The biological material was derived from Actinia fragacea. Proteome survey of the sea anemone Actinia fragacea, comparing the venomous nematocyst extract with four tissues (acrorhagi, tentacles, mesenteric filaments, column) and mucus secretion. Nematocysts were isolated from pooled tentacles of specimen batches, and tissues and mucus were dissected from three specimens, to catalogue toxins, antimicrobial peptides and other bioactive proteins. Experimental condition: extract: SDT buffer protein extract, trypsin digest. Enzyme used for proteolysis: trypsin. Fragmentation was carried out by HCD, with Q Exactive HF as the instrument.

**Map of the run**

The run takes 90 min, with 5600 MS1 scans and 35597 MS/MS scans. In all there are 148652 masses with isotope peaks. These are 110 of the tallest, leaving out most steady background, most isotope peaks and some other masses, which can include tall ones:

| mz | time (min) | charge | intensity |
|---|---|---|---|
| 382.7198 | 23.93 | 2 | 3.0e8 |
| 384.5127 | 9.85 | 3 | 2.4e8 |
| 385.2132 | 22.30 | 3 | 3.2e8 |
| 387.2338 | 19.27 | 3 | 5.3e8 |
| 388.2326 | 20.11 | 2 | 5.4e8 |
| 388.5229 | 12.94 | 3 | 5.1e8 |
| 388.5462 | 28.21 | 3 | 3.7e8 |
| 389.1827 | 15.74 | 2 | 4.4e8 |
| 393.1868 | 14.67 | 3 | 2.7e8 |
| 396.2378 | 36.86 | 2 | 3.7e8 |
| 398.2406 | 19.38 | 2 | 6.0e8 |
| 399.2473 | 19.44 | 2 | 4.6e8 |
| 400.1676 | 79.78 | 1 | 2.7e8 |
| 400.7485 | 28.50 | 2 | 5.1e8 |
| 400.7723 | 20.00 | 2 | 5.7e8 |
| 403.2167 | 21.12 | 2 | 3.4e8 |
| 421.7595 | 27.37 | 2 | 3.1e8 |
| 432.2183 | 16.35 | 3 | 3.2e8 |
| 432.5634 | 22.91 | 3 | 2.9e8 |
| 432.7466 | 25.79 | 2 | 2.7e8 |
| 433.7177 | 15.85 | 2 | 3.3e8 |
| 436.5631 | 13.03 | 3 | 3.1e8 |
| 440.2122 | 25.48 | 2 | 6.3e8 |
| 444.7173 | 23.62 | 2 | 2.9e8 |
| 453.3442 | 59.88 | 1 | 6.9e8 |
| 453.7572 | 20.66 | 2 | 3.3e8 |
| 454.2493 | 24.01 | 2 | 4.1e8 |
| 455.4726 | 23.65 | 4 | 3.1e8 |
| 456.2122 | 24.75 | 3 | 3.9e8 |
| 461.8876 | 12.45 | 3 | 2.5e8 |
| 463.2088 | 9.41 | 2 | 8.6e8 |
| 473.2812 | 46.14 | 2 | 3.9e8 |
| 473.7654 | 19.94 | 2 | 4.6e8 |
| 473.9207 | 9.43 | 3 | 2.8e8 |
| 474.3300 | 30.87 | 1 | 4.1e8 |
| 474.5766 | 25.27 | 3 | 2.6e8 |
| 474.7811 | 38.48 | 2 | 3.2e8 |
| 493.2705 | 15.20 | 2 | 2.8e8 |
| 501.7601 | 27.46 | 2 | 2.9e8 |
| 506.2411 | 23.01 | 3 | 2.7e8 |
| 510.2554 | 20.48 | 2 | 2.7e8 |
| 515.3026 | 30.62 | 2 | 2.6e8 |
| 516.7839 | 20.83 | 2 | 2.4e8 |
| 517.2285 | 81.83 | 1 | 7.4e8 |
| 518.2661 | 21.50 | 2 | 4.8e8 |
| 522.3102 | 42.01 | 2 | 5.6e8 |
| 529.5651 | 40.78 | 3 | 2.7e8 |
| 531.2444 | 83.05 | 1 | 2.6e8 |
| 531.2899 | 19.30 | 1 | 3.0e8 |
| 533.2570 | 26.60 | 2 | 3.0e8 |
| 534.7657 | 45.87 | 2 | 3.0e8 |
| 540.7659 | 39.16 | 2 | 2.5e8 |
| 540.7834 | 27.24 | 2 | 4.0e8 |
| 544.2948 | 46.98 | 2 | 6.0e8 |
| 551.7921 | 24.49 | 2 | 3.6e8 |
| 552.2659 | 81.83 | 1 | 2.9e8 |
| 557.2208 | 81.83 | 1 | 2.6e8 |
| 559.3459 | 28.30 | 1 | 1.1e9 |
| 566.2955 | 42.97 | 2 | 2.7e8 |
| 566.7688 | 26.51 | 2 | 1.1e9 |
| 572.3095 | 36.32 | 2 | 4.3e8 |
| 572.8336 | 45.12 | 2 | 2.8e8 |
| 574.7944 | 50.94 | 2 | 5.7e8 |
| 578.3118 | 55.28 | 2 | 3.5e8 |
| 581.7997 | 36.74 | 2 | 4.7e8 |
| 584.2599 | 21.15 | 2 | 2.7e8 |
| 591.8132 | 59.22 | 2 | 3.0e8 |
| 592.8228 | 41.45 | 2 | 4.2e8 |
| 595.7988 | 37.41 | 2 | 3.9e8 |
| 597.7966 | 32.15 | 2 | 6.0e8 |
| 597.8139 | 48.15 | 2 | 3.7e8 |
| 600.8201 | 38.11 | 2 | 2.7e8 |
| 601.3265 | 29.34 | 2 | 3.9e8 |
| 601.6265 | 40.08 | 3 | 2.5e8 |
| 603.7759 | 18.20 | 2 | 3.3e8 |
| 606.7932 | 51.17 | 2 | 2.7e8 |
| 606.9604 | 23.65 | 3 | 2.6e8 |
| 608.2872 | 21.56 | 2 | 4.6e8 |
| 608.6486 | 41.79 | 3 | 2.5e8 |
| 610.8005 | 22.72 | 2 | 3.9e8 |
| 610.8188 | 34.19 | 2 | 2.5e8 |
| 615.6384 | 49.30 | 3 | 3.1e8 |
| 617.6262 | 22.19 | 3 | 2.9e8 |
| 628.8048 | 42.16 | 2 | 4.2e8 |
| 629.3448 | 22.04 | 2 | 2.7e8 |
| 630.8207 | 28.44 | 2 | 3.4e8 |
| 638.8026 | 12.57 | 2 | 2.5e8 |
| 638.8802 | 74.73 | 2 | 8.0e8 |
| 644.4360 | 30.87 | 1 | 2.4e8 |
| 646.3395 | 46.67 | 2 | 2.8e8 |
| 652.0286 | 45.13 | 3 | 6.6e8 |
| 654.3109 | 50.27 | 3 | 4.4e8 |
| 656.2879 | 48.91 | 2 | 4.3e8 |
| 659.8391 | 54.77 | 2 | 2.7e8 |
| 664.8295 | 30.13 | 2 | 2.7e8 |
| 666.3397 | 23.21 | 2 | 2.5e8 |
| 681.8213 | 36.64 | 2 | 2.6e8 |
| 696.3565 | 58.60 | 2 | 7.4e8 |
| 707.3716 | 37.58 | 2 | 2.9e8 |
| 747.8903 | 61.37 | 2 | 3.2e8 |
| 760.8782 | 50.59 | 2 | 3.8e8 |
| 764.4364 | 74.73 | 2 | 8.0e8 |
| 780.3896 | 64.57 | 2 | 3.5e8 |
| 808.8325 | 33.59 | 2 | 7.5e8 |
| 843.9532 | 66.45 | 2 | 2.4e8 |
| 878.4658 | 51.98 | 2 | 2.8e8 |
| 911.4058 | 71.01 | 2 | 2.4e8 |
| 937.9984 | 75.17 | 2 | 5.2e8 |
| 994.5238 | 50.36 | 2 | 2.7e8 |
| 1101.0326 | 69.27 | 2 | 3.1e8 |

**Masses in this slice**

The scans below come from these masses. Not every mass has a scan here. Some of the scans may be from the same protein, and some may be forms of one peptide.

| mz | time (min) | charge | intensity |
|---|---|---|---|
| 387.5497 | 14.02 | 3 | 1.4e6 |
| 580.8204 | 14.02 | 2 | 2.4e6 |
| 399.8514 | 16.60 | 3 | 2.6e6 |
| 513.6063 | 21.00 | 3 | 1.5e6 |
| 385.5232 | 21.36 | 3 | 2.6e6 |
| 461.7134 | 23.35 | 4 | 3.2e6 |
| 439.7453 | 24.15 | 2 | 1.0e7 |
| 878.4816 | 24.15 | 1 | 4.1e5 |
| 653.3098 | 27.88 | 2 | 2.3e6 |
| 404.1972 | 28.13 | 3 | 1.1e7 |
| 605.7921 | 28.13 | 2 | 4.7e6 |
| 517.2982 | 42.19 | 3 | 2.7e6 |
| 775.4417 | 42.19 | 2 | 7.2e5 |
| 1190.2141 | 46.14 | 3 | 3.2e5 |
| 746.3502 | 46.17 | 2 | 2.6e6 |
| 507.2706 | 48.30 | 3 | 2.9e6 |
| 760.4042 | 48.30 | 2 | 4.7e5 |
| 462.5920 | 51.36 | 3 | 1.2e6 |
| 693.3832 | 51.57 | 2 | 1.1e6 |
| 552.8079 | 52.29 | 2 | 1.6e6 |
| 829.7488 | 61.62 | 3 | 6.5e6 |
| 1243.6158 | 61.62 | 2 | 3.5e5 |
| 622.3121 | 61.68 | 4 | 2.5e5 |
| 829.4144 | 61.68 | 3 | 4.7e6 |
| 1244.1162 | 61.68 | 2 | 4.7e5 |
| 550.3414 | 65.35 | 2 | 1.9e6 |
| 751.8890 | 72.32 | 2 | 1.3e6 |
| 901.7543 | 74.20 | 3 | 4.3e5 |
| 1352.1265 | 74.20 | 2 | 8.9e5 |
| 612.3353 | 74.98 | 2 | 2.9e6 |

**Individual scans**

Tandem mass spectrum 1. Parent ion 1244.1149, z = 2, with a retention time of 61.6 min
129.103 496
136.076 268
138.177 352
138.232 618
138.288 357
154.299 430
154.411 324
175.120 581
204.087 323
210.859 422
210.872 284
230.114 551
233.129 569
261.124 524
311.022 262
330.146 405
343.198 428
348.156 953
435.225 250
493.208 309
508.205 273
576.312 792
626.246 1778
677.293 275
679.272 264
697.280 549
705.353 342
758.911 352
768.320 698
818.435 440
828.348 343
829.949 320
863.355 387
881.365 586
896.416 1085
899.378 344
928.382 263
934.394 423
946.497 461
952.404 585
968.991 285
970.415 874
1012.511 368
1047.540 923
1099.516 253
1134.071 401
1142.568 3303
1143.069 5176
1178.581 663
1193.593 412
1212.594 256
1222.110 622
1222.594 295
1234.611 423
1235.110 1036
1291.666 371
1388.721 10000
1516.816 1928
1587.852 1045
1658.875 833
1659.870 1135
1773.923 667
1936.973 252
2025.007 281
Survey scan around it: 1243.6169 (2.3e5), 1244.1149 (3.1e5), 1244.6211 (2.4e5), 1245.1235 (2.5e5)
Assignment: TTPYSYDAAKPLMTQLESSVQR at M+1
Estimated confidence: very strong
From: Uncharacterized protein LOC116290172 (LOC116290172, A0A6P8H9A9, Actinia tenebrosa)
Peak annotations:
ion	m/z
imm. Y	136.076
y1	175.120
TQ internal	230.114
PY-CO internal	233.129
PY internal	261.124
PYS-H2O internal	330.146
TQL internal	343.198
PYS internal	348.156
y5	576.312
PYSYD internal	626.246
PYSYDA internal	697.280
y6	705.353
y13++	758.911
y7	818.435
b7	828.348
y15++	829.949
b8-H2O	881.365
b8	899.378
y8	946.497
b9-H2O	952.404
y17++	968.991
b9	970.415
y18++	1012.511
y9	1047.540
y20++	1142.568
y20++ 13C	1143.069
y10	1178.581
prec-H2O++	1234.611
prec-NH3++	1235.110
y11	1291.666
y12	1388.721
y13	1516.816
y14	1587.852
y15	1658.875
y15 13C	1659.870
y16	1773.923
y17	1936.973

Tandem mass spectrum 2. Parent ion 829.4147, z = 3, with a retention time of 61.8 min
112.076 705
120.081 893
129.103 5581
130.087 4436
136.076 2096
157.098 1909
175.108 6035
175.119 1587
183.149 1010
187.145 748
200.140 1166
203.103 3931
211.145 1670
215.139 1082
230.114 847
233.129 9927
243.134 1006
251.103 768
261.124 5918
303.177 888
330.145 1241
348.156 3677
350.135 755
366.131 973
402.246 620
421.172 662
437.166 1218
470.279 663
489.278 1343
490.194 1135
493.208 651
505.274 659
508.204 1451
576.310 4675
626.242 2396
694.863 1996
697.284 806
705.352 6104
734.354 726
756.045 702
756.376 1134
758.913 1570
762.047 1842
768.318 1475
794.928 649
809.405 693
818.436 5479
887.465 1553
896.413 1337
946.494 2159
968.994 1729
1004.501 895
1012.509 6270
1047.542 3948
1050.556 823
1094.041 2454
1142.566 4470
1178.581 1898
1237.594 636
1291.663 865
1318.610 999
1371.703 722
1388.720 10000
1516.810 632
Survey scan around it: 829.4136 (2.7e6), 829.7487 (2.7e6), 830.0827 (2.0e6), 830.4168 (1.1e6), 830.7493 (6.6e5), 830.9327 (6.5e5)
Assignment: TTPYSYDAAKPLMTQLESSVQR
Estimated confidence: very strong
From: Uncharacterized protein LOC116290172 (LOC116290172, A0A6P8H9A9, Actinia tenebrosa)
Peak annotations:
ion	m/z
imm. Y	136.076
a2	175.108
y1	175.119
PL-CO internal	183.149
AK internal	200.140
b2	203.103
PL internal	211.145
LE-CO internal	215.139
TQ internal	230.114
PY-CO internal	233.129
LE internal	243.134
YS internal	251.103
PY internal	261.124
y2	303.177
PYS-H2O internal	330.145
PYS internal	348.156
YDA internal	350.135
SYD internal	366.131
y3	402.246
YDAA internal	421.172
SYDA internal	437.166
KPLM internal	470.279
y4	489.278
y5	576.310
PYSYD internal	626.242
y12++	694.863
PYSYDA internal	697.284
y6	705.352
y13++	758.913
y20+++	762.047
y7	818.436
y16++	887.465
y8	946.494
y17++	968.994
y18++	1012.509
y9	1047.542
y19++	1094.041
y20++	1142.566
y10	1178.581
y11	1291.663
y12-NH3	1371.703
y12	1388.720
y13	1516.810

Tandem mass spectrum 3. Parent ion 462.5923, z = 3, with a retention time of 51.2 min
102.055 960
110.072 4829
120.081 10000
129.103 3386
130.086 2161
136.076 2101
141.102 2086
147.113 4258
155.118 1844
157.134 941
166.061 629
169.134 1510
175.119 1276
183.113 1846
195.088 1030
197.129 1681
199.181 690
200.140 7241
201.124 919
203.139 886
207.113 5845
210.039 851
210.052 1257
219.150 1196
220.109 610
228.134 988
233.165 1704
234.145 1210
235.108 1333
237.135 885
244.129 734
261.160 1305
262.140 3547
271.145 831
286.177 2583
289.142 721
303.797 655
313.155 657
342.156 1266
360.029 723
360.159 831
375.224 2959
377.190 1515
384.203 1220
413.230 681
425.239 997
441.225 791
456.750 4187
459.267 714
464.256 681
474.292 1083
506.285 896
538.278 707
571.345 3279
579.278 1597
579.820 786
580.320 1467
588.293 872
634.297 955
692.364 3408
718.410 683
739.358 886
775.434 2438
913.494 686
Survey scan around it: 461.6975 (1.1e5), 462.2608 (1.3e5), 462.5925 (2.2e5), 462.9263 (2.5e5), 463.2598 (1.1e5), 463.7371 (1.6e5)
Assignment: NIFVHGFPVIDK
Estimated confidence: very strong
From: Uncharacterized protein LOC116290172 (LOC116290172, A0A6P8H9A9, Actinia tenebrosa)
Peak annotations:
ion	m/z
imm. H	110.072
imm. F	120.081
y1-H2O	129.103
y1-NH3	130.086
y1	147.113
PV-CO internal	169.134
HG internal	195.088
PV internal	197.129
a2	200.140
b2	228.134
IF-CO internal	233.165
VH internal	237.135
y2-H2O	244.129
IF internal	261.160
y2	262.140
y5++	286.177
HGF internal	342.156
y3	375.224
FVH internal	384.203
PVID internal	425.239
FVHG internal	441.225
y8++	456.750
y4	474.292
y9++	506.285
y5	571.345
y10++	579.820
y6	718.410
y7	775.434

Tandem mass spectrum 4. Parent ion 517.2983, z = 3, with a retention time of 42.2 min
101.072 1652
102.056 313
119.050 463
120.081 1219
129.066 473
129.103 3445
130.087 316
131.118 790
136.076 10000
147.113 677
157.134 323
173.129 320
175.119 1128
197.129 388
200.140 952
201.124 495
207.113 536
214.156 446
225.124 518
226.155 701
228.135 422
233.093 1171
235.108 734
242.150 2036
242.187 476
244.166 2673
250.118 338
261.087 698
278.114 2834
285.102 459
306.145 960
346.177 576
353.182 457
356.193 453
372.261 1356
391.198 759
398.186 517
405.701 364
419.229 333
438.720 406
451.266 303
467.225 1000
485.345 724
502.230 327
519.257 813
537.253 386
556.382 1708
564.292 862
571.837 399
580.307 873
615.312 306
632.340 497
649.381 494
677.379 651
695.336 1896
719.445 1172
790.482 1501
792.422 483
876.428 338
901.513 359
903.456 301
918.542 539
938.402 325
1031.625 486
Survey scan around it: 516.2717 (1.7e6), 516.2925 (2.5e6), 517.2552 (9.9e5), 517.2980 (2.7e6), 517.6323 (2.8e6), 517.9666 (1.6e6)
Assignment: YNIQLQAYAIKPK
Estimated confidence: very strong
From: Uncharacterized protein LOC116290172 (LOC116290172, A0A6P8H9A9, Actinia tenebrosa)
Peak annotations:
ion	m/z
imm. Q	101.072
y1-H2O	129.103
y1-NH3	130.087
imm. Y	136.076
y1	147.113
NI-CO internal	200.140
AY-CO internal	207.113
IQ-CO internal	214.156
y2-H2O	226.155
NI internal	228.135
AY internal	235.108
IQ internal	242.150
IK internal	242.187
y2	244.166
a2	250.118
b2-NH3	261.087
b2	278.114
AYA internal	306.145
NIQ internal	356.193
y3	372.261
b3	391.198
AYAI internal	419.229
y8-NH3++	451.266
y4	485.345
b4-NH3	502.230
b4	519.257
y5	556.382
y10-NH3++	571.837
b5-NH3	615.312
b5	632.340
y6	719.445
y7	790.482
y8-NH3	901.513
y8	918.542
y9	1031.625

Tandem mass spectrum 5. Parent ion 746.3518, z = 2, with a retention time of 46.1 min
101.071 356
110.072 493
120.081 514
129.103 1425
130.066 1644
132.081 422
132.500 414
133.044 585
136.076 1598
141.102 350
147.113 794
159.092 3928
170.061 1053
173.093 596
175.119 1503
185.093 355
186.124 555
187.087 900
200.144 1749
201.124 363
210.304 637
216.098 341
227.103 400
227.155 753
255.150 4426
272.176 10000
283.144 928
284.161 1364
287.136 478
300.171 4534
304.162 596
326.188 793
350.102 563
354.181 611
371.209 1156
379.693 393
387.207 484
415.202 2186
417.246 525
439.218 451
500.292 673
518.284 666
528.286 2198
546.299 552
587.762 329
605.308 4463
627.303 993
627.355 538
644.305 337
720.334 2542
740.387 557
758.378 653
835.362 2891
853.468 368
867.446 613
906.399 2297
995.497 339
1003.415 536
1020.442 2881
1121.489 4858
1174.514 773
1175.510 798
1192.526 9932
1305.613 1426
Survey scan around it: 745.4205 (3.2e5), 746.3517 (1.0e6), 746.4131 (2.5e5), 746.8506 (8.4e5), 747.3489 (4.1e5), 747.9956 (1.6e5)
Assignment: WLATNADDGMIER
Estimated confidence: very strong
From: Uncharacterized protein LOC116306425 isoform X1 (LOC116306425, A0A6P8IYU9, Actinia tenebrosa)
Peak annotations:
ion	m/z
imm. W	159.092
AT internal	173.093
y1	175.119
TN internal	216.098
a2	272.176
y2-NH3	287.136
b2	300.171
y2	304.162
b3	371.209
y3	417.246
y11-H2O++	587.762
y5	605.308
y12-H2O++	644.305
y6	720.334
y7	835.362
y8	906.399
y9-NH3	1003.415
y9	1020.442
y10	1121.489
y11-H2O	1174.514
y11-NH3	1175.510
y11	1192.526
y12	1305.613

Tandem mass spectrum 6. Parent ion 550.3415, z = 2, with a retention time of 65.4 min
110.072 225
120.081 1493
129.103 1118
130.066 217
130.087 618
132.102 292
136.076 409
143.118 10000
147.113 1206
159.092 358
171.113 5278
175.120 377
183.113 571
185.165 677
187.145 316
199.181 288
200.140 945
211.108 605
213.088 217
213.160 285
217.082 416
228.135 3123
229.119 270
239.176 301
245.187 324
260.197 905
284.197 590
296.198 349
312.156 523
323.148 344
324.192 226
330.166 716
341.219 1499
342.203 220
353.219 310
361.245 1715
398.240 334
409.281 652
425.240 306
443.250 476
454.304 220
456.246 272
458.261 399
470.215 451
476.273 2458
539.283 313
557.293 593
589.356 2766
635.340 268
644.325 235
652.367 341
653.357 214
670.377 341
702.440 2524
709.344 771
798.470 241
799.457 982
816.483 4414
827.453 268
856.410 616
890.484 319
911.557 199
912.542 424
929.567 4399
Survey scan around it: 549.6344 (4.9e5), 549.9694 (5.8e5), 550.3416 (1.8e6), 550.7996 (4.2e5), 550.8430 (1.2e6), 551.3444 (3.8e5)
Assignment: AVLNLLDTLK
Estimated confidence: very strong
From: Uncharacterized protein LOC116290172 (LOC116290172, A0A6P8H9A9, Actinia tenebrosa)
Peak annotations:
ion	m/z
y1-H2O	129.103
y1-NH3	130.087
a2	143.118
y1	147.113
b2	171.113
VL-CO internal	185.165
LN-CO internal	200.140
VL internal	213.160
DT internal	217.082
LN internal	228.135
LD internal	229.119
y2	260.197
b3	284.197
LDT-H2O internal	312.156
LDT internal	330.166
LNL internal	341.219
LLD internal	342.203
y3	361.245
b4	398.240
LLDT internal	443.250
LNLL internal	454.304
NLLD internal	456.246
y4-H2O	458.261
y4	476.273
y5	589.356
y6	702.440
y7-H2O	798.470
y7-NH3	799.457
y7	816.483
y8-H2O	911.557
y8-NH3	912.542
y8	929.567

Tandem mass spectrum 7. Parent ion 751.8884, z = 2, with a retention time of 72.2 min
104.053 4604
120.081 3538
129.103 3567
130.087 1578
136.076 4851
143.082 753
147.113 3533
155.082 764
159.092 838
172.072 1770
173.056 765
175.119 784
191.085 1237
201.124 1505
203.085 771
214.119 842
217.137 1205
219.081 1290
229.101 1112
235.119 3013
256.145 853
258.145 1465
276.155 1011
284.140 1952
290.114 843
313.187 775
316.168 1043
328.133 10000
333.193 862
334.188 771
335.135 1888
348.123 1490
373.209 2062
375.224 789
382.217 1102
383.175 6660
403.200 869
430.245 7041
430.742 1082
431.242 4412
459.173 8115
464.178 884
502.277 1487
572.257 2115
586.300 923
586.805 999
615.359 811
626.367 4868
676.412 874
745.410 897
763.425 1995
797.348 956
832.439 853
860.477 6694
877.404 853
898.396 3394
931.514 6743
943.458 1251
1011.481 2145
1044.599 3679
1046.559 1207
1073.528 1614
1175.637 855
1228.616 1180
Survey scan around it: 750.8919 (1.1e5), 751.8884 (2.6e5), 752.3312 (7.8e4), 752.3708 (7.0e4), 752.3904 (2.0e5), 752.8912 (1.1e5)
Assignment: C(+39.99)IAMIAPHPVPWK
Estimated confidence: moderate
From: Uncharacterized protein LOC116290172 (LOC116290172, A0A6P8H9A9, Actinia tenebrosa), if the peptide is right
Peak annotations:
ion	m/z
imm. M	104.053
y1-H2O	129.103
y1-NH3	130.087
y1	147.113
imm. W	159.092
AM internal	203.085
a2	229.101
PH internal	235.119
PW-CO internal	256.145
PW internal	284.140
y2-NH3	316.168
b3	328.133
y2	333.193
HPV internal	334.188
y6++	382.217
y3	430.245
y7++	430.742
PHPV internal	431.242
b4	459.173
b5	572.257
y5	626.367
y6	763.425
y7	860.477
b8	877.404
y8	931.514
y9	1044.599
b10	1073.528
y10	1175.637

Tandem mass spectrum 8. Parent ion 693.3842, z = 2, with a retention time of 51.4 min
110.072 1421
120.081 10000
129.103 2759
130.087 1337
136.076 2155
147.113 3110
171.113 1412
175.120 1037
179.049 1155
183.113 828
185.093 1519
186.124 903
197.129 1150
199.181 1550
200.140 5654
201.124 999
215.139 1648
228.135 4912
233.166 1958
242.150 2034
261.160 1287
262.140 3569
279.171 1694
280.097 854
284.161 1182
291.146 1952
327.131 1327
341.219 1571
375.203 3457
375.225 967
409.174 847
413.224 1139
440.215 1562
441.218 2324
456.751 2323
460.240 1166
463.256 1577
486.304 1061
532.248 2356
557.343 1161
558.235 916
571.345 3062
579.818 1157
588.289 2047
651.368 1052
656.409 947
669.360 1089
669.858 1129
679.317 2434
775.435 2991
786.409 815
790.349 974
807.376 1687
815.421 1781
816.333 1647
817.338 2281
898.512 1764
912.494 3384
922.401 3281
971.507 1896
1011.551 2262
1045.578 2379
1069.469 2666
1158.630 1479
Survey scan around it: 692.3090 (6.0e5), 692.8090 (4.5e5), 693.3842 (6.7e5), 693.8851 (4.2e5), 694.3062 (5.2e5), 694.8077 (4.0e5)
Same neutral mass as scan 3, in a different charge state and at about the same time. Shared peaks include scan 3's b2, y1, y2, y3, y5, y7, y8++ and y10++.
Assignment: NIFVHGFPVIDK
Estimated confidence: very strong
From: Uncharacterized protein LOC116290172 (LOC116290172, A0A6P8H9A9, Actinia tenebrosa)
Peak annotations:
ion	m/z
imm. H	110.072
imm. F	120.081
y1-H2O	129.103
y1-NH3	130.087
y1	147.113
PV internal	197.129
a2	200.140
b2	228.135
IF-CO internal	233.166
IF internal	261.160
y2	262.140
b3	375.203
y3	375.225
y8++	456.751
y5	571.345
y10++	579.818
y7	775.435
b7	815.421
y8	912.494
b9	1011.551
y10	1158.630
Probably mixed in: GGGFFDQFGGENR, 2+, precursor 694.31. Ions: y1 175.120, y5 532.248, y6 679.317, y7 807.376, y8 922.401, y9 1069.469

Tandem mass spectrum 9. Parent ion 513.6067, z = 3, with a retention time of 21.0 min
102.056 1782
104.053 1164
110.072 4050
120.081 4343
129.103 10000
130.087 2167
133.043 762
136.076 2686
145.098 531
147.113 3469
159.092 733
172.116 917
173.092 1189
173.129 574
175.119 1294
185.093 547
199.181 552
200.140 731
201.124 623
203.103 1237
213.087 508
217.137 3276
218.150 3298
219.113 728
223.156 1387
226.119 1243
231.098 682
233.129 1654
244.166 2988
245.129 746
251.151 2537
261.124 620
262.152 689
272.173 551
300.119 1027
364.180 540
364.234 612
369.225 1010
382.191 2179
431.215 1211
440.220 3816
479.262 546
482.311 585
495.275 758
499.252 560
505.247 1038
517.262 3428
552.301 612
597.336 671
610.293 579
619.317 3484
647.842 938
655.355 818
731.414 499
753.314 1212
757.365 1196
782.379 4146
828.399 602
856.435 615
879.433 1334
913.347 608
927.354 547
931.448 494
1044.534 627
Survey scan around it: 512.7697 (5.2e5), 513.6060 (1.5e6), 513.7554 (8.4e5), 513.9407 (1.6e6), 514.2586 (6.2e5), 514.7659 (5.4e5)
Assignment: MIHLIDGNKPSDAK
Estimated confidence: very strong
From: Uncharacterized protein LOC116290172 (LOC116290172, A0A6P8H9A9, Actinia tenebrosa)
Peak annotations:
ion	m/z
imm. M	104.053
imm. H	110.072
y1-H2O	129.103
y1-NH3	130.087
y1	147.113
y2-H2O	200.140
y2-NH3	201.124
a2	217.137
y2	218.150
b2	245.129
PSD internal	300.119
b3-H2O	364.180
IHL internal	364.234
b3	382.191
HLID internal	479.262
b4	495.275
y5-H2O	499.252
y5	517.262
y12++	647.842
y9	931.448
y10	1044.534

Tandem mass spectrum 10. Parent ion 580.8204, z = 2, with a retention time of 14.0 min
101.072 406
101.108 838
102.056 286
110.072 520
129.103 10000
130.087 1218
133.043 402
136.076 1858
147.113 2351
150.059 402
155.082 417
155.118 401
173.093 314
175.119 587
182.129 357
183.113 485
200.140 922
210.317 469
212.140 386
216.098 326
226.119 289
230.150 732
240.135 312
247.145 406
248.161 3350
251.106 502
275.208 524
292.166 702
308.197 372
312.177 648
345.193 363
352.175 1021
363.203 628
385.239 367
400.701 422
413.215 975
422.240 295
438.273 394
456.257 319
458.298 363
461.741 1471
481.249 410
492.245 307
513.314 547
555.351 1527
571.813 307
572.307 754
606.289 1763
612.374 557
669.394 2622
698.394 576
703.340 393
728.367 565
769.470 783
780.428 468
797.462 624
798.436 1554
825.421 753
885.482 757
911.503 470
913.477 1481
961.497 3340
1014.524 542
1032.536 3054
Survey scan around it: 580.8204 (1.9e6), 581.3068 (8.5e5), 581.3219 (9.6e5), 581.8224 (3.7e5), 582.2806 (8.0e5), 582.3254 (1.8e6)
Assignment: KAYEGGPPITK
Estimated confidence: very strong
From: Uncharacterized protein LOC116306425 isoform X1 (LOC116306425, A0A6P8IYU9, Actinia tenebrosa)
Peak annotations:
ion	m/z
a1	101.108
imm. E	102.056
y1-H2O	129.103
y1-NH3	130.087
imm. Y	136.076
y1	147.113
GP internal	155.082
b2-H2O	182.129
b2-NH3	183.113
b2	200.140
y2-H2O	230.150
y2	248.161
PPI internal	308.197
b3-H2O	345.193
b7++	352.175
b3	363.203
b8++	400.701
y4	458.298
y9++	481.249
b4	492.245
y5	555.351
prec-H2O++	571.813
prec-NH3++	572.307
b6	606.289
y6	612.374
y7	669.394
b7	703.340
y8-H2O	780.428
y8	798.436
a9	885.482
b9	913.477
y9	961.497
b10	1014.524
y10	1032.536

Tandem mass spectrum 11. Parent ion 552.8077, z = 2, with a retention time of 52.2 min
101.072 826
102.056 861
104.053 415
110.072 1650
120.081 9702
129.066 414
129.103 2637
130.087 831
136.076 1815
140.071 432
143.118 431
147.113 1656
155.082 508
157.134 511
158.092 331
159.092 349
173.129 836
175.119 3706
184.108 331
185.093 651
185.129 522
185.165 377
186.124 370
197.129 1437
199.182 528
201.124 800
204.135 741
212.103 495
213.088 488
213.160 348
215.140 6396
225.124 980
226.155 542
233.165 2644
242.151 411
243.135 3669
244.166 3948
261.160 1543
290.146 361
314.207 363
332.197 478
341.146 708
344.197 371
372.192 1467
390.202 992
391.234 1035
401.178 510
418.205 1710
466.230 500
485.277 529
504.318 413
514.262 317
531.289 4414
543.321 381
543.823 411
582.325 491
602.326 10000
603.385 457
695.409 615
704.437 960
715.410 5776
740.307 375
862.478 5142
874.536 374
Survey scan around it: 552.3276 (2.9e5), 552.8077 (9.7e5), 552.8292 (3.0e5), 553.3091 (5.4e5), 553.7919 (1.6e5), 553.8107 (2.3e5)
Assignment: ELFLAIQDR
Estimated confidence: very strong
From: Uncharacterized protein LOC116306425 isoform X1 (LOC116306425, A0A6P8IYU9, Actinia tenebrosa)
Peak annotations:
ion	m/z
imm. Q	101.072
a1	102.056
imm. F	120.081
LA-CO internal	157.134
y1-NH3	158.092
y1	175.119
LA internal	185.129
a2	215.140
b2-H2O	225.124
LF-CO internal	233.165
IQ internal	242.151
b2	243.135
LF internal	261.160
y2	290.146
FLA internal	332.197
b3-H2O	372.192
b3	390.202
y3-NH3	401.178
y3	418.205
b4-H2O	485.277
y4-NH3	514.262
y4	531.289
y5	602.326
y6	715.410
y7	862.478

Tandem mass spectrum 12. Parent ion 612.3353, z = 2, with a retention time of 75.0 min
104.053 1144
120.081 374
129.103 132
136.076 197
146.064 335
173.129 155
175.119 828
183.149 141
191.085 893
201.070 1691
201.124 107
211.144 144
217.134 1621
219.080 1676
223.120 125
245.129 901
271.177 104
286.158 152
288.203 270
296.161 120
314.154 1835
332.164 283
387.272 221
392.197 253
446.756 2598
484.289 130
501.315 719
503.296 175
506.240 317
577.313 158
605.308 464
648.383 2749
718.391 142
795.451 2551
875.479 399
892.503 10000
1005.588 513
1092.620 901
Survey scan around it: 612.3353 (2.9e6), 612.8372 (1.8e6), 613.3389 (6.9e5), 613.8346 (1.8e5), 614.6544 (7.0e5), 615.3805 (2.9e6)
Assignment: MSLPFFNVIR
Estimated confidence: very strong
From: Uncharacterized protein LOC116290172 (LOC116290172, A0A6P8H9A9, Actinia tenebrosa)
Peak annotations:
ion	m/z
imm. M	104.053
imm. F	120.081
SL-CO internal	173.129
y1	175.119
LP-CO internal	183.149
a2	191.085
b2-H2O	201.070
SL internal	201.124
LP internal	211.144
PF-CO internal	217.134
b2	219.080
PF internal	245.129
y2-NH3	271.177
y2	288.203
b3-H2O	314.154
b3	332.164
y3	387.272
PFF internal	392.197
y7++	446.756
y4-NH3	484.289
y4	501.315
y8++	503.296
PFFN internal	506.240
PFFNV internal	605.308
y5	648.383
PFFNVI internal	718.391
y6	795.451
y7-NH3	875.479
y7	892.503
y8	1005.588
y9	1092.620

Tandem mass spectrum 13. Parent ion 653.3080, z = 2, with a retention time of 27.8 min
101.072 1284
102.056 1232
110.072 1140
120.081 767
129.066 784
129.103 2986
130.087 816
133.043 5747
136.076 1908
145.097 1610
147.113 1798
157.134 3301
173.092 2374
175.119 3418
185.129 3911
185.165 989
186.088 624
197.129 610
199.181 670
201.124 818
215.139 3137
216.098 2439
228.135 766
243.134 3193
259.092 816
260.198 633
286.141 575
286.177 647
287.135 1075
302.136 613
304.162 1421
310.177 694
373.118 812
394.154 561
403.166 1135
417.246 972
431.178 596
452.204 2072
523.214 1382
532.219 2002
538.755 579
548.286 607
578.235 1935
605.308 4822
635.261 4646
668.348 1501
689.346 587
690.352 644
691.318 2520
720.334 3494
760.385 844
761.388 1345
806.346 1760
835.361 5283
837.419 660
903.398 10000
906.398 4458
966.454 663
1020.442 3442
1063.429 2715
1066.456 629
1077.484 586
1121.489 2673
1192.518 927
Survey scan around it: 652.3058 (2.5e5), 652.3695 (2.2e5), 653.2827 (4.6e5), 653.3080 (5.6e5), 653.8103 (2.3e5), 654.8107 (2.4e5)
Compared with scan 5, this peptide measures about 186.09 Da lighter. Recurring here: scan 5's y3, y5, y6, y7, y8, y9, y10 and y11.
Assignment: LATNADDGMIER
Estimated confidence: very strong
From: Uncharacterized protein LOC116306425 isoform X1 (LOC116306425, A0A6P8IYU9, Actinia tenebrosa)
Peak annotations:
ion	m/z
imm. E	102.056
a2	157.134
y1	175.119
b2	185.129
b3	286.177
y2-NH3	287.135
y2	304.162
y3	417.246
y4	548.286
y5	605.308
y6	720.334
y7	835.361
y8	906.398
y9	1020.442
y10	1121.489
y11	1192.518

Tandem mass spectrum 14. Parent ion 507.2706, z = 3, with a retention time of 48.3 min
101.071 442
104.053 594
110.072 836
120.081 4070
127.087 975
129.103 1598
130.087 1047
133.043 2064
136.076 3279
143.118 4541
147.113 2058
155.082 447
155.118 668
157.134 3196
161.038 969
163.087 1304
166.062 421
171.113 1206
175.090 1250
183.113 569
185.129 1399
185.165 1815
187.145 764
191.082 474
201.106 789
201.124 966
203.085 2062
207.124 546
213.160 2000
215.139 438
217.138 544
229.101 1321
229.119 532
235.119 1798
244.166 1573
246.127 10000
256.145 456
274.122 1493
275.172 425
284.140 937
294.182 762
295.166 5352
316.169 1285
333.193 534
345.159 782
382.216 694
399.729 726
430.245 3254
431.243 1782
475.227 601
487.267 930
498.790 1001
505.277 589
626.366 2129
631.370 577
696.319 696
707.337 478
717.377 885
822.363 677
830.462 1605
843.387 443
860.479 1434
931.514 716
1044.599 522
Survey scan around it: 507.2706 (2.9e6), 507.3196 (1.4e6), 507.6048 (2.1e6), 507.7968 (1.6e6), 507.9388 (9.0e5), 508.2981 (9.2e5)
Assignment: C(+57.02)IAMIAPHPVPWK
Estimated confidence: very strong
From: Uncharacterized protein LOC116290172 (LOC116290172, A0A6P8H9A9, Actinia tenebrosa)
Peak annotations:
ion	m/z
imm. M	104.053
imm. H	110.072
y1-H2O	129.103
y1-NH3	130.087
a1	133.043
y1	147.113
a2	246.127
b2	274.122
PVP internal	294.182
y2-NH3	316.169
y2	333.193
b3	345.159
y6++	382.216
y3	430.245
PHPV internal	431.243
y5	626.366
y7	860.479
y8	931.514
y9	1044.599

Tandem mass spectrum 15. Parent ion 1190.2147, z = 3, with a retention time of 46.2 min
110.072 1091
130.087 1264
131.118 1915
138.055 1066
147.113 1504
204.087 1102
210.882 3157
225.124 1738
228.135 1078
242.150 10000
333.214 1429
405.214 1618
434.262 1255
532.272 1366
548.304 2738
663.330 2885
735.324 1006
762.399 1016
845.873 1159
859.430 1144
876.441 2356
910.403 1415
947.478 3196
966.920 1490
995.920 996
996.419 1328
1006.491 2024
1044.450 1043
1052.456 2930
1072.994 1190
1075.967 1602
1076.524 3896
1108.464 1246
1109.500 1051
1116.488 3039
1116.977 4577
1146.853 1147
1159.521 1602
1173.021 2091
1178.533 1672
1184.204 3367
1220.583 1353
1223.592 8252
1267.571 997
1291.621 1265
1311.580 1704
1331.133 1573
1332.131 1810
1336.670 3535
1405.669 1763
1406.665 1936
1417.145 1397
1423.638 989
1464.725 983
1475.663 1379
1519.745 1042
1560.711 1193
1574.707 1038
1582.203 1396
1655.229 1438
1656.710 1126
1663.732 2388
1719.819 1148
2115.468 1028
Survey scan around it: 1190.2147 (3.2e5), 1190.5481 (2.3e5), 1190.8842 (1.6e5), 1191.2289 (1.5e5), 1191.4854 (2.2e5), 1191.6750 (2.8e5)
Assignment: no peptide assigned

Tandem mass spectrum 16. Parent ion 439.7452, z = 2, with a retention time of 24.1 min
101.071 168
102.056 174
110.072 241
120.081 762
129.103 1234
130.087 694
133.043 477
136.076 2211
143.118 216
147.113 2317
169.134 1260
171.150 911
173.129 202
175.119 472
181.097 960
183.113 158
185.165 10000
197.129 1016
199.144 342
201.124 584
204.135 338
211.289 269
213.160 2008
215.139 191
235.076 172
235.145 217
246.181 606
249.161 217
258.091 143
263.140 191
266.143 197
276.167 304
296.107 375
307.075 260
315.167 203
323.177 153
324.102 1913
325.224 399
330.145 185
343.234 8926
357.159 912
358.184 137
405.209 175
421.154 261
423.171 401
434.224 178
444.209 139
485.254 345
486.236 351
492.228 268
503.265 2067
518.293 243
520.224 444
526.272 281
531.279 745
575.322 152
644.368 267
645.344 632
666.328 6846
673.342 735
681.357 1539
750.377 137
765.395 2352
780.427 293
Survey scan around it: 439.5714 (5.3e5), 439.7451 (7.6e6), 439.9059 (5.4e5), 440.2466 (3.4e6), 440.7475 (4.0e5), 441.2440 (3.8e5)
Assignment: LVYC(+57.02)PVK
Estimated confidence: very strong
From: Uncharacterized protein LOC116306425 isoform X1 (LOC116306425, A0A6P8IYU9, Actinia tenebrosa)
Peak annotations:
ion	m/z
y1-H2O	129.103
y1-NH3	130.087
imm. C(cam)	133.043
imm. Y	136.076
y1	147.113
PV-CO internal	169.134
a2	185.165
PV internal	197.129
b2	213.160
VY-CO internal	235.145
y2	246.181
C(+57.02)P internal	258.091
VY internal	263.140
YC(+57.02)-CO internal	296.107
YC(+57.02) internal	324.102
y3-H2O	325.224
y3	343.234
C(+57.02)PV internal	357.159
YC(+57.02)P internal	421.154
VYC(+57.02) internal	423.171
y4-H2O	485.254
y4-NH3	486.236
y4	503.265
VYC(+57.02)P internal	520.224
y5	666.328
y6	765.395

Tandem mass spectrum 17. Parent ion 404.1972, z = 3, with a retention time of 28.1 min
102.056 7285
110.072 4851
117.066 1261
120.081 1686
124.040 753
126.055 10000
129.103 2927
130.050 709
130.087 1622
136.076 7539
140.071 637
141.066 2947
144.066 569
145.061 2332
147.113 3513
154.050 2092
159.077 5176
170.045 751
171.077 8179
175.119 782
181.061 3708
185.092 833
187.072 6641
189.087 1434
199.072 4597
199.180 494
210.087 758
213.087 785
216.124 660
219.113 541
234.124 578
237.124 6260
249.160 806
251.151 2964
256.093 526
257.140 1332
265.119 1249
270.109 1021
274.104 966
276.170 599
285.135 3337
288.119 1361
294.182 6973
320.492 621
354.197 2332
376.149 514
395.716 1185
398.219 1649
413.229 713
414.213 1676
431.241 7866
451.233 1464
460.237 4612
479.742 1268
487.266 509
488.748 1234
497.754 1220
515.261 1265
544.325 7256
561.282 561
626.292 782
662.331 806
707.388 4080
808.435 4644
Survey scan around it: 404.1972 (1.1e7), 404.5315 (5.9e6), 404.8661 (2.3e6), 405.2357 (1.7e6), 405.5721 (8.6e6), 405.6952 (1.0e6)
Assignment: ESGETYLHFK
Estimated confidence: very strong
From: Uncharacterized protein LOC116290172 (LOC116290172, A0A6P8H9A9, Actinia tenebrosa)
Peak annotations:
ion	m/z
a1	102.056
imm. H	110.072
SG-CO internal	117.066
imm. F	120.081
y1-H2O	129.103
y1-NH3	130.087
imm. Y	136.076
SG internal	145.061
y1	147.113
GE-CO internal	159.077
GE internal	187.072
a2	189.087
b2-H2O	199.072
y3++	216.124
TY-CO internal	237.124
LH internal	251.151
b3-H2O	256.093
HF-CO internal	257.140
TY internal	265.119
GET-H2O internal	270.109
b3	274.104
y2-H2O	276.170
HF internal	285.135
GET internal	288.119
y2	294.182
y5++	354.197
y6-H2O++	395.716
LHF internal	398.219
y3-H2O	413.229
y3-NH3	414.213
y3	431.241
y7-H2O++	460.237
y8-H2O++	488.748
y8++	497.754
TYLH internal	515.261
y4	544.325
YLHF internal	561.282
y5	707.388
y6	808.435

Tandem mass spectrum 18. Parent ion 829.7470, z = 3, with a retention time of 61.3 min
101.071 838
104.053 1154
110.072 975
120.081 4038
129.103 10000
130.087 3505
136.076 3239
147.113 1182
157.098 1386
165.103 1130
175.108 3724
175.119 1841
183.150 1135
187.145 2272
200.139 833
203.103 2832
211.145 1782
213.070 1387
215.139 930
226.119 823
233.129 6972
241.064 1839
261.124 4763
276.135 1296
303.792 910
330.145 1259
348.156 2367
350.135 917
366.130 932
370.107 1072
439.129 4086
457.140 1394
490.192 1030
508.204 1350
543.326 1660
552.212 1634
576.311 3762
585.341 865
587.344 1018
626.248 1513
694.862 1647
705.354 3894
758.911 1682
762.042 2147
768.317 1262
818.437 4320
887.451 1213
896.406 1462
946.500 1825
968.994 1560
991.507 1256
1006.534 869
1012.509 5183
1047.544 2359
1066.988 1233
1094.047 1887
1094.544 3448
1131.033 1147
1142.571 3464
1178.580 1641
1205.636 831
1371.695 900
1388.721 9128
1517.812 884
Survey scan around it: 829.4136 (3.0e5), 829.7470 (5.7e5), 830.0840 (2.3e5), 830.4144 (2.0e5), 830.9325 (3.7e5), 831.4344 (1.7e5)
Assignment: TTPYSYDAAKPLMTQLESSVQR at M+1
Estimated confidence: very strong
From: Uncharacterized protein LOC116290172 (LOC116290172, A0A6P8H9A9, Actinia tenebrosa)
Peak annotations:
ion	m/z
imm. Q	101.071
imm. M	104.053
imm. Y	136.076
a2	175.108
y1	175.119
PL-CO internal	183.150
AK internal	200.139
b2	203.103
PL internal	211.145
PY-CO internal	233.129
PY internal	261.124
PYS-H2O internal	330.145
PYS internal	348.156
YDA internal	350.135
SYD internal	366.130
y5	576.311
PYSYD internal	626.248
y12++	694.862
y6	705.354
y13++	758.911
y7	818.437
y8	946.500
y17++	968.994
y18++	1012.509
y9	1047.544
y19++	1094.047
y19++ 13C	1094.544
y20++	1142.571
y10	1178.580
y12-NH3	1371.695
y12	1388.721

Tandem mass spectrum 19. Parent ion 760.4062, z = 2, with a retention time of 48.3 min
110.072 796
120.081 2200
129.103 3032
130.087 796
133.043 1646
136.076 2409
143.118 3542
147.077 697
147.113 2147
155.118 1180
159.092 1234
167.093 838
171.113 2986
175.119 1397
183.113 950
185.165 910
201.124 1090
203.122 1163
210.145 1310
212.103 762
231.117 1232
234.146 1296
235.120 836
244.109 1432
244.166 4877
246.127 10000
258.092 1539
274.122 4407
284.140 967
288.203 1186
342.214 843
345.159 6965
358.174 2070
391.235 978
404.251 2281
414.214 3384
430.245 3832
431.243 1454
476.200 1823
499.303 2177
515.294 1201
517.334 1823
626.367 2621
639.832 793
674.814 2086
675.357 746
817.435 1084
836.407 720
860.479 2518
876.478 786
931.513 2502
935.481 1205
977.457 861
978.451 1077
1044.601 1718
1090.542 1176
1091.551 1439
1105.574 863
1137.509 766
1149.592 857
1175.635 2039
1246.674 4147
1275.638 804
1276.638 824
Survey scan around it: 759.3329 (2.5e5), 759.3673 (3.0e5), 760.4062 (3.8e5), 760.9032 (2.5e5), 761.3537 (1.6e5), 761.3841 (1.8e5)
Same neutral mass as scan 14, at another charge and at about the same time. The peaks in common include that scan's b2, b3, y1, y3, y5, y7, y8 and y9.
Assignment: C(+57.02)IAMIAPHPVPWK
Estimated confidence: strong
From: Uncharacterized protein LOC116290172 (LOC116290172, A0A6P8H9A9, Actinia tenebrosa)
Peak annotations:
ion	m/z
imm. H	110.072
y1-H2O	129.103
y1-NH3	130.087
a1	133.043
y1	147.113
imm. W	159.092
PH internal	235.120
a2	246.127
b2	274.122
PW internal	284.140
b3	345.159
y3	430.245
PHPV internal	431.243
b4	476.200
y5	626.367
y7	860.479
y8	931.513
y9	1044.601
y10	1175.635
y11	1246.674

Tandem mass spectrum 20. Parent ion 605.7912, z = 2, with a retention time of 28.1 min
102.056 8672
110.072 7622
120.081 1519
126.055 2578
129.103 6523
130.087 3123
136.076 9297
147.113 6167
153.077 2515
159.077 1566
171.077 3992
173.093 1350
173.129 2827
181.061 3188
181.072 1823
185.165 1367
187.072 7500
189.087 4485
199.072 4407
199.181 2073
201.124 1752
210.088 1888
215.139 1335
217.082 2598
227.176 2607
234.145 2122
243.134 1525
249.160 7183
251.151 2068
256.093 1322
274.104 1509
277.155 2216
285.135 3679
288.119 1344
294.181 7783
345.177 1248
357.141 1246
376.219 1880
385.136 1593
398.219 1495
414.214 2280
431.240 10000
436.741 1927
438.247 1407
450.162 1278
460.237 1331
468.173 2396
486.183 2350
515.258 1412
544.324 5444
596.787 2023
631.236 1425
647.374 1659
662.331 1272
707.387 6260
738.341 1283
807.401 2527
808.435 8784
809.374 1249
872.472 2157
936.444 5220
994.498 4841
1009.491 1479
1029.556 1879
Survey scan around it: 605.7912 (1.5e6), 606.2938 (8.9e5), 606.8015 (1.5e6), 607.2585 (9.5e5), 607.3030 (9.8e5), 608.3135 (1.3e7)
The same neutral mass as scan 17, in a different charge state and at about the same time. Shared peaks include that scan's b3, y1, y2, y3, y4, y5 and y6.
Assignment: ESGETYLHFK
Estimated confidence: very strong
From: Uncharacterized protein LOC116290172 (LOC116290172, A0A6P8H9A9, Actinia tenebrosa)
Peak annotations:
ion	m/z
a1	102.056
imm. H	110.072
imm. F	120.081
y1-H2O	129.103
y1-NH3	130.087
imm. Y	136.076
y1	147.113
GE-CO internal	159.077
GE internal	187.072
a2	189.087
b2-H2O	199.072
b2	217.082
LH internal	251.151
b3-H2O	256.093
b3	274.104
y2-NH3	277.155
HF internal	285.135
GET internal	288.119
y2	294.181
b4-H2O	385.136
LHF internal	398.219
y3-NH3	414.214
y3	431.240
y7-H2O++	460.237
b5-H2O	486.183
TYLH internal	515.258
y4	544.324
prec-H2O++	596.787
y5	707.387
y6	808.435
y8	994.498

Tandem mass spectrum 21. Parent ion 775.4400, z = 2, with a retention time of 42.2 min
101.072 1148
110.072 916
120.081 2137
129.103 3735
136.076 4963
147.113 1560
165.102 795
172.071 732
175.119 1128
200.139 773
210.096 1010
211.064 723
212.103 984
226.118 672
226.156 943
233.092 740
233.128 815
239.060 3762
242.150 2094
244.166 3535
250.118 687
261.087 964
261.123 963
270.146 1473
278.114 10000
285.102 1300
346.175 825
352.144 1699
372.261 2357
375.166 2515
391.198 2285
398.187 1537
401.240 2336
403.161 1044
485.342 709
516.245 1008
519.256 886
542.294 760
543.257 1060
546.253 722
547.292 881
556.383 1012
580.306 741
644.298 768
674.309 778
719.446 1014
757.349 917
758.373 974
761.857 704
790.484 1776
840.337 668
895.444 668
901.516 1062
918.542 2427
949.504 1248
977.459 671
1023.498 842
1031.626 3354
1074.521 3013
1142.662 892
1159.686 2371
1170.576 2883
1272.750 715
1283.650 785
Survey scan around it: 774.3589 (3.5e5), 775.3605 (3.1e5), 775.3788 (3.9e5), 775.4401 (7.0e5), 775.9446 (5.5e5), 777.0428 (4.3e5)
The same neutral mass as scan 4, in a different charge state and at about the same time. Shared peaks include scan 4's y2, y3, y4, y5, y6, y7, y8 and y9.
Assignment: YNIQLQAYAIKPK
Estimated confidence: very strong
From: Uncharacterized protein LOC116290172 (LOC116290172, A0A6P8H9A9, Actinia tenebrosa)
Peak annotations:
ion	m/z
imm. Q	101.072
y1-H2O	129.103
imm. Y	136.076
y1	147.113
y2-H2O	226.156
IQ internal	242.150
y2	244.166
a2	250.118
b2-NH3	261.087
b2	278.114
y3	372.261
b3	391.198
y4	485.342
b4	519.256
y5	556.383
y6	719.446
y7	790.484
y8-NH3	901.516
y8	918.542
y9	1031.626
y10-NH3	1142.662
y10	1159.686

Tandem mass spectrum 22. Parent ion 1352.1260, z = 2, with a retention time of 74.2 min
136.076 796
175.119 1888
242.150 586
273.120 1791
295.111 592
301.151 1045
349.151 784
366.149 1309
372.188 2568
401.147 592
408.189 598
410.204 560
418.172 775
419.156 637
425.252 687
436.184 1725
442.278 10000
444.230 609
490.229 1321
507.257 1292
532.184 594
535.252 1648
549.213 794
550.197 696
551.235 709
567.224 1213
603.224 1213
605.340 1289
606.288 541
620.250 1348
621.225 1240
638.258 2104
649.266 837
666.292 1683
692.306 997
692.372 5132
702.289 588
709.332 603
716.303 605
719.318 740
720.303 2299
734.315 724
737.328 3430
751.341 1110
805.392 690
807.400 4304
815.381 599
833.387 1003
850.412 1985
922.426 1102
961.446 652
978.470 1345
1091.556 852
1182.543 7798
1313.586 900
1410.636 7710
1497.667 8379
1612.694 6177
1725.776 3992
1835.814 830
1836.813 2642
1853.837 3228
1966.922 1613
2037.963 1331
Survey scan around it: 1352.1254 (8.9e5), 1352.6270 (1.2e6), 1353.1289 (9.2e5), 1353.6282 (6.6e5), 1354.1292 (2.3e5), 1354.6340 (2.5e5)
Assignment: VSNAYMAIQLDSPMPYDDSYPGLR
Estimated confidence: very strong
From: Uncharacterized protein LOC116290172 (LOC116290172, A0A6P8H9A9, Actinia tenebrosa)
Peak annotations:
ion	m/z
imm. Y	136.076
y1	175.119
IQ internal	242.150
SNA internal	273.120
YM internal	295.111
b3	301.151
NAY internal	349.151
AYM internal	366.149
b4	372.188
y4-NH3	425.252
SNAY internal	436.184
y4	442.278
MAIQ internal	444.230
a5	507.257
b5	535.252
y5	605.340
b6-NH3	649.266
b6	666.292
y6	692.372
a7	709.332
b7-H2O	719.318
b7-NH3	720.303
b7	737.328
y7	807.400
b8-NH3	833.387
b8	850.412
y8	922.426
b9-NH3	961.446
b9	978.470
b10	1091.556
y10	1182.543
y11	1313.586
y12	1410.636
y13	1497.667
y14	1612.694
y15	1725.776
y16-H2O	1835.814
y16-NH3	1836.813
y16	1853.837
y17	1966.922
y18	2037.963

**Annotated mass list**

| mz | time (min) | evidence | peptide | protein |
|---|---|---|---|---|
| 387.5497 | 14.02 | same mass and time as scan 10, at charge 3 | KAYEGGPPITK | Uncharacterized protein LOC116306425 isoform X1 (A0A6P8IYU9) |
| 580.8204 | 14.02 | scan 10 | KAYEGGPPITK | Uncharacterized protein LOC116306425 isoform X1 (A0A6P8IYU9) |
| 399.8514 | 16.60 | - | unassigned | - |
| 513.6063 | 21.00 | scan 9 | MIHLIDGNKPSDAK | Uncharacterized protein LOC116290172 (A0A6P8H9A9) |
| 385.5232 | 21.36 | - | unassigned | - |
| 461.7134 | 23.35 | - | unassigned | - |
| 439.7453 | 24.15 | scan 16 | LVYC(+57.02)PVK | Uncharacterized protein LOC116306425 isoform X1 (A0A6P8IYU9) |
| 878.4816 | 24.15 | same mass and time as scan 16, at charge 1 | LVYC(+57.02)PVK | Uncharacterized protein LOC116306425 isoform X1 (A0A6P8IYU9) |
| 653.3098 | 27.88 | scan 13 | LATNADDGMIER | Uncharacterized protein LOC116306425 isoform X1 (A0A6P8IYU9) |
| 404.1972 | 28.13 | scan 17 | ESGETYLHFK | Uncharacterized protein LOC116290172 (A0A6P8H9A9) |
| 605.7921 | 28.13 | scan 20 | ESGETYLHFK | Uncharacterized protein LOC116290172 (A0A6P8H9A9) |
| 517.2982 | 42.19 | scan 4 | YNIQLQAYAIKPK | Uncharacterized protein LOC116290172 (A0A6P8H9A9) |
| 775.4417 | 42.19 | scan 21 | YNIQLQAYAIKPK | Uncharacterized protein LOC116290172 (A0A6P8H9A9) |
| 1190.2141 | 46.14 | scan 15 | unassigned | - |
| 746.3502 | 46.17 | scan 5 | WLATNADDGMIER | Uncharacterized protein LOC116306425 isoform X1 (A0A6P8IYU9) |
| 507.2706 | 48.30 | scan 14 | C(+57.02)IAMIAPHPVPWK | Uncharacterized protein LOC116290172 (A0A6P8H9A9) |
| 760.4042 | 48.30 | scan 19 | C(+57.02)IAMIAPHPVPWK | Uncharacterized protein LOC116290172 (A0A6P8H9A9) |
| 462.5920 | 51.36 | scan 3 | NIFVHGFPVIDK | Uncharacterized protein LOC116290172 (A0A6P8H9A9) |
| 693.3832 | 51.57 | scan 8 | NIFVHGFPVIDK | Uncharacterized protein LOC116290172 (A0A6P8H9A9) |
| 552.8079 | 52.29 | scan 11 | ELFLAIQDR | Uncharacterized protein LOC116306425 isoform X1 (A0A6P8IYU9) |
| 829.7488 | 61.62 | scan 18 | TTPYSYDAAKPLMTQLESSVQR at M+1 | Uncharacterized protein LOC116290172 (A0A6P8H9A9) |
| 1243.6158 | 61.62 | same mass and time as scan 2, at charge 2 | TTPYSYDAAKPLMTQLESSVQR | Uncharacterized protein LOC116290172 (A0A6P8H9A9) |
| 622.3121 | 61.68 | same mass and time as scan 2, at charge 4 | TTPYSYDAAKPLMTQLESSVQR | Uncharacterized protein LOC116290172 (A0A6P8H9A9) |
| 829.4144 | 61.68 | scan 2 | TTPYSYDAAKPLMTQLESSVQR | Uncharacterized protein LOC116290172 (A0A6P8H9A9) |
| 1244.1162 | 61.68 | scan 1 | TTPYSYDAAKPLMTQLESSVQR at M+1 | Uncharacterized protein LOC116290172 (A0A6P8H9A9) |
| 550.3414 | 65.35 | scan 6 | AVLNLLDTLK | Uncharacterized protein LOC116290172 (A0A6P8H9A9) |
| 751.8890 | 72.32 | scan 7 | C(+39.99)IAMIAPHPVPWK (uncertain) | Uncharacterized protein LOC116290172 (A0A6P8H9A9), if the peptide is right |
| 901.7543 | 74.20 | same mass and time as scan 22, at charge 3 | VSNAYMAIQLDSPMPYDDSYPGLR | Uncharacterized protein LOC116290172 (A0A6P8H9A9) |
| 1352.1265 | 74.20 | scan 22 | VSNAYMAIQLDSPMPYDDSYPGLR | Uncharacterized protein LOC116290172 (A0A6P8H9A9) |
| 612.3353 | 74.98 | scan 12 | MSLPFFNVIR | Uncharacterized protein LOC116290172 (A0A6P8H9A9) |

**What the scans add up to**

- Scans 1, 2, 3, 4, 6, 8, 9, 12, 14, 17, 18, 19, 20, 21 and 22: 9 peptides of Uncharacterized protein LOC116290172 (LOC116290172, A0A6P8H9A9, Actinia tenebrosa). These scans cover residues 45-66, 124-133, 193-202, 229-240, 245-258, 306-315, 334-370 and 444-456 of its 624 residues. Scan 7 may belong here too.
- Scans 5, 10, 11, 13 and 16: 5 peptides of Uncharacterized protein LOC116306425 isoform X1 (LOC116306425, A0A6P8IYU9, Actinia tenebrosa). These scans cover residues 387-399, 1114-1124, 1168-1174 and 1177-1185 of its 1278 residues.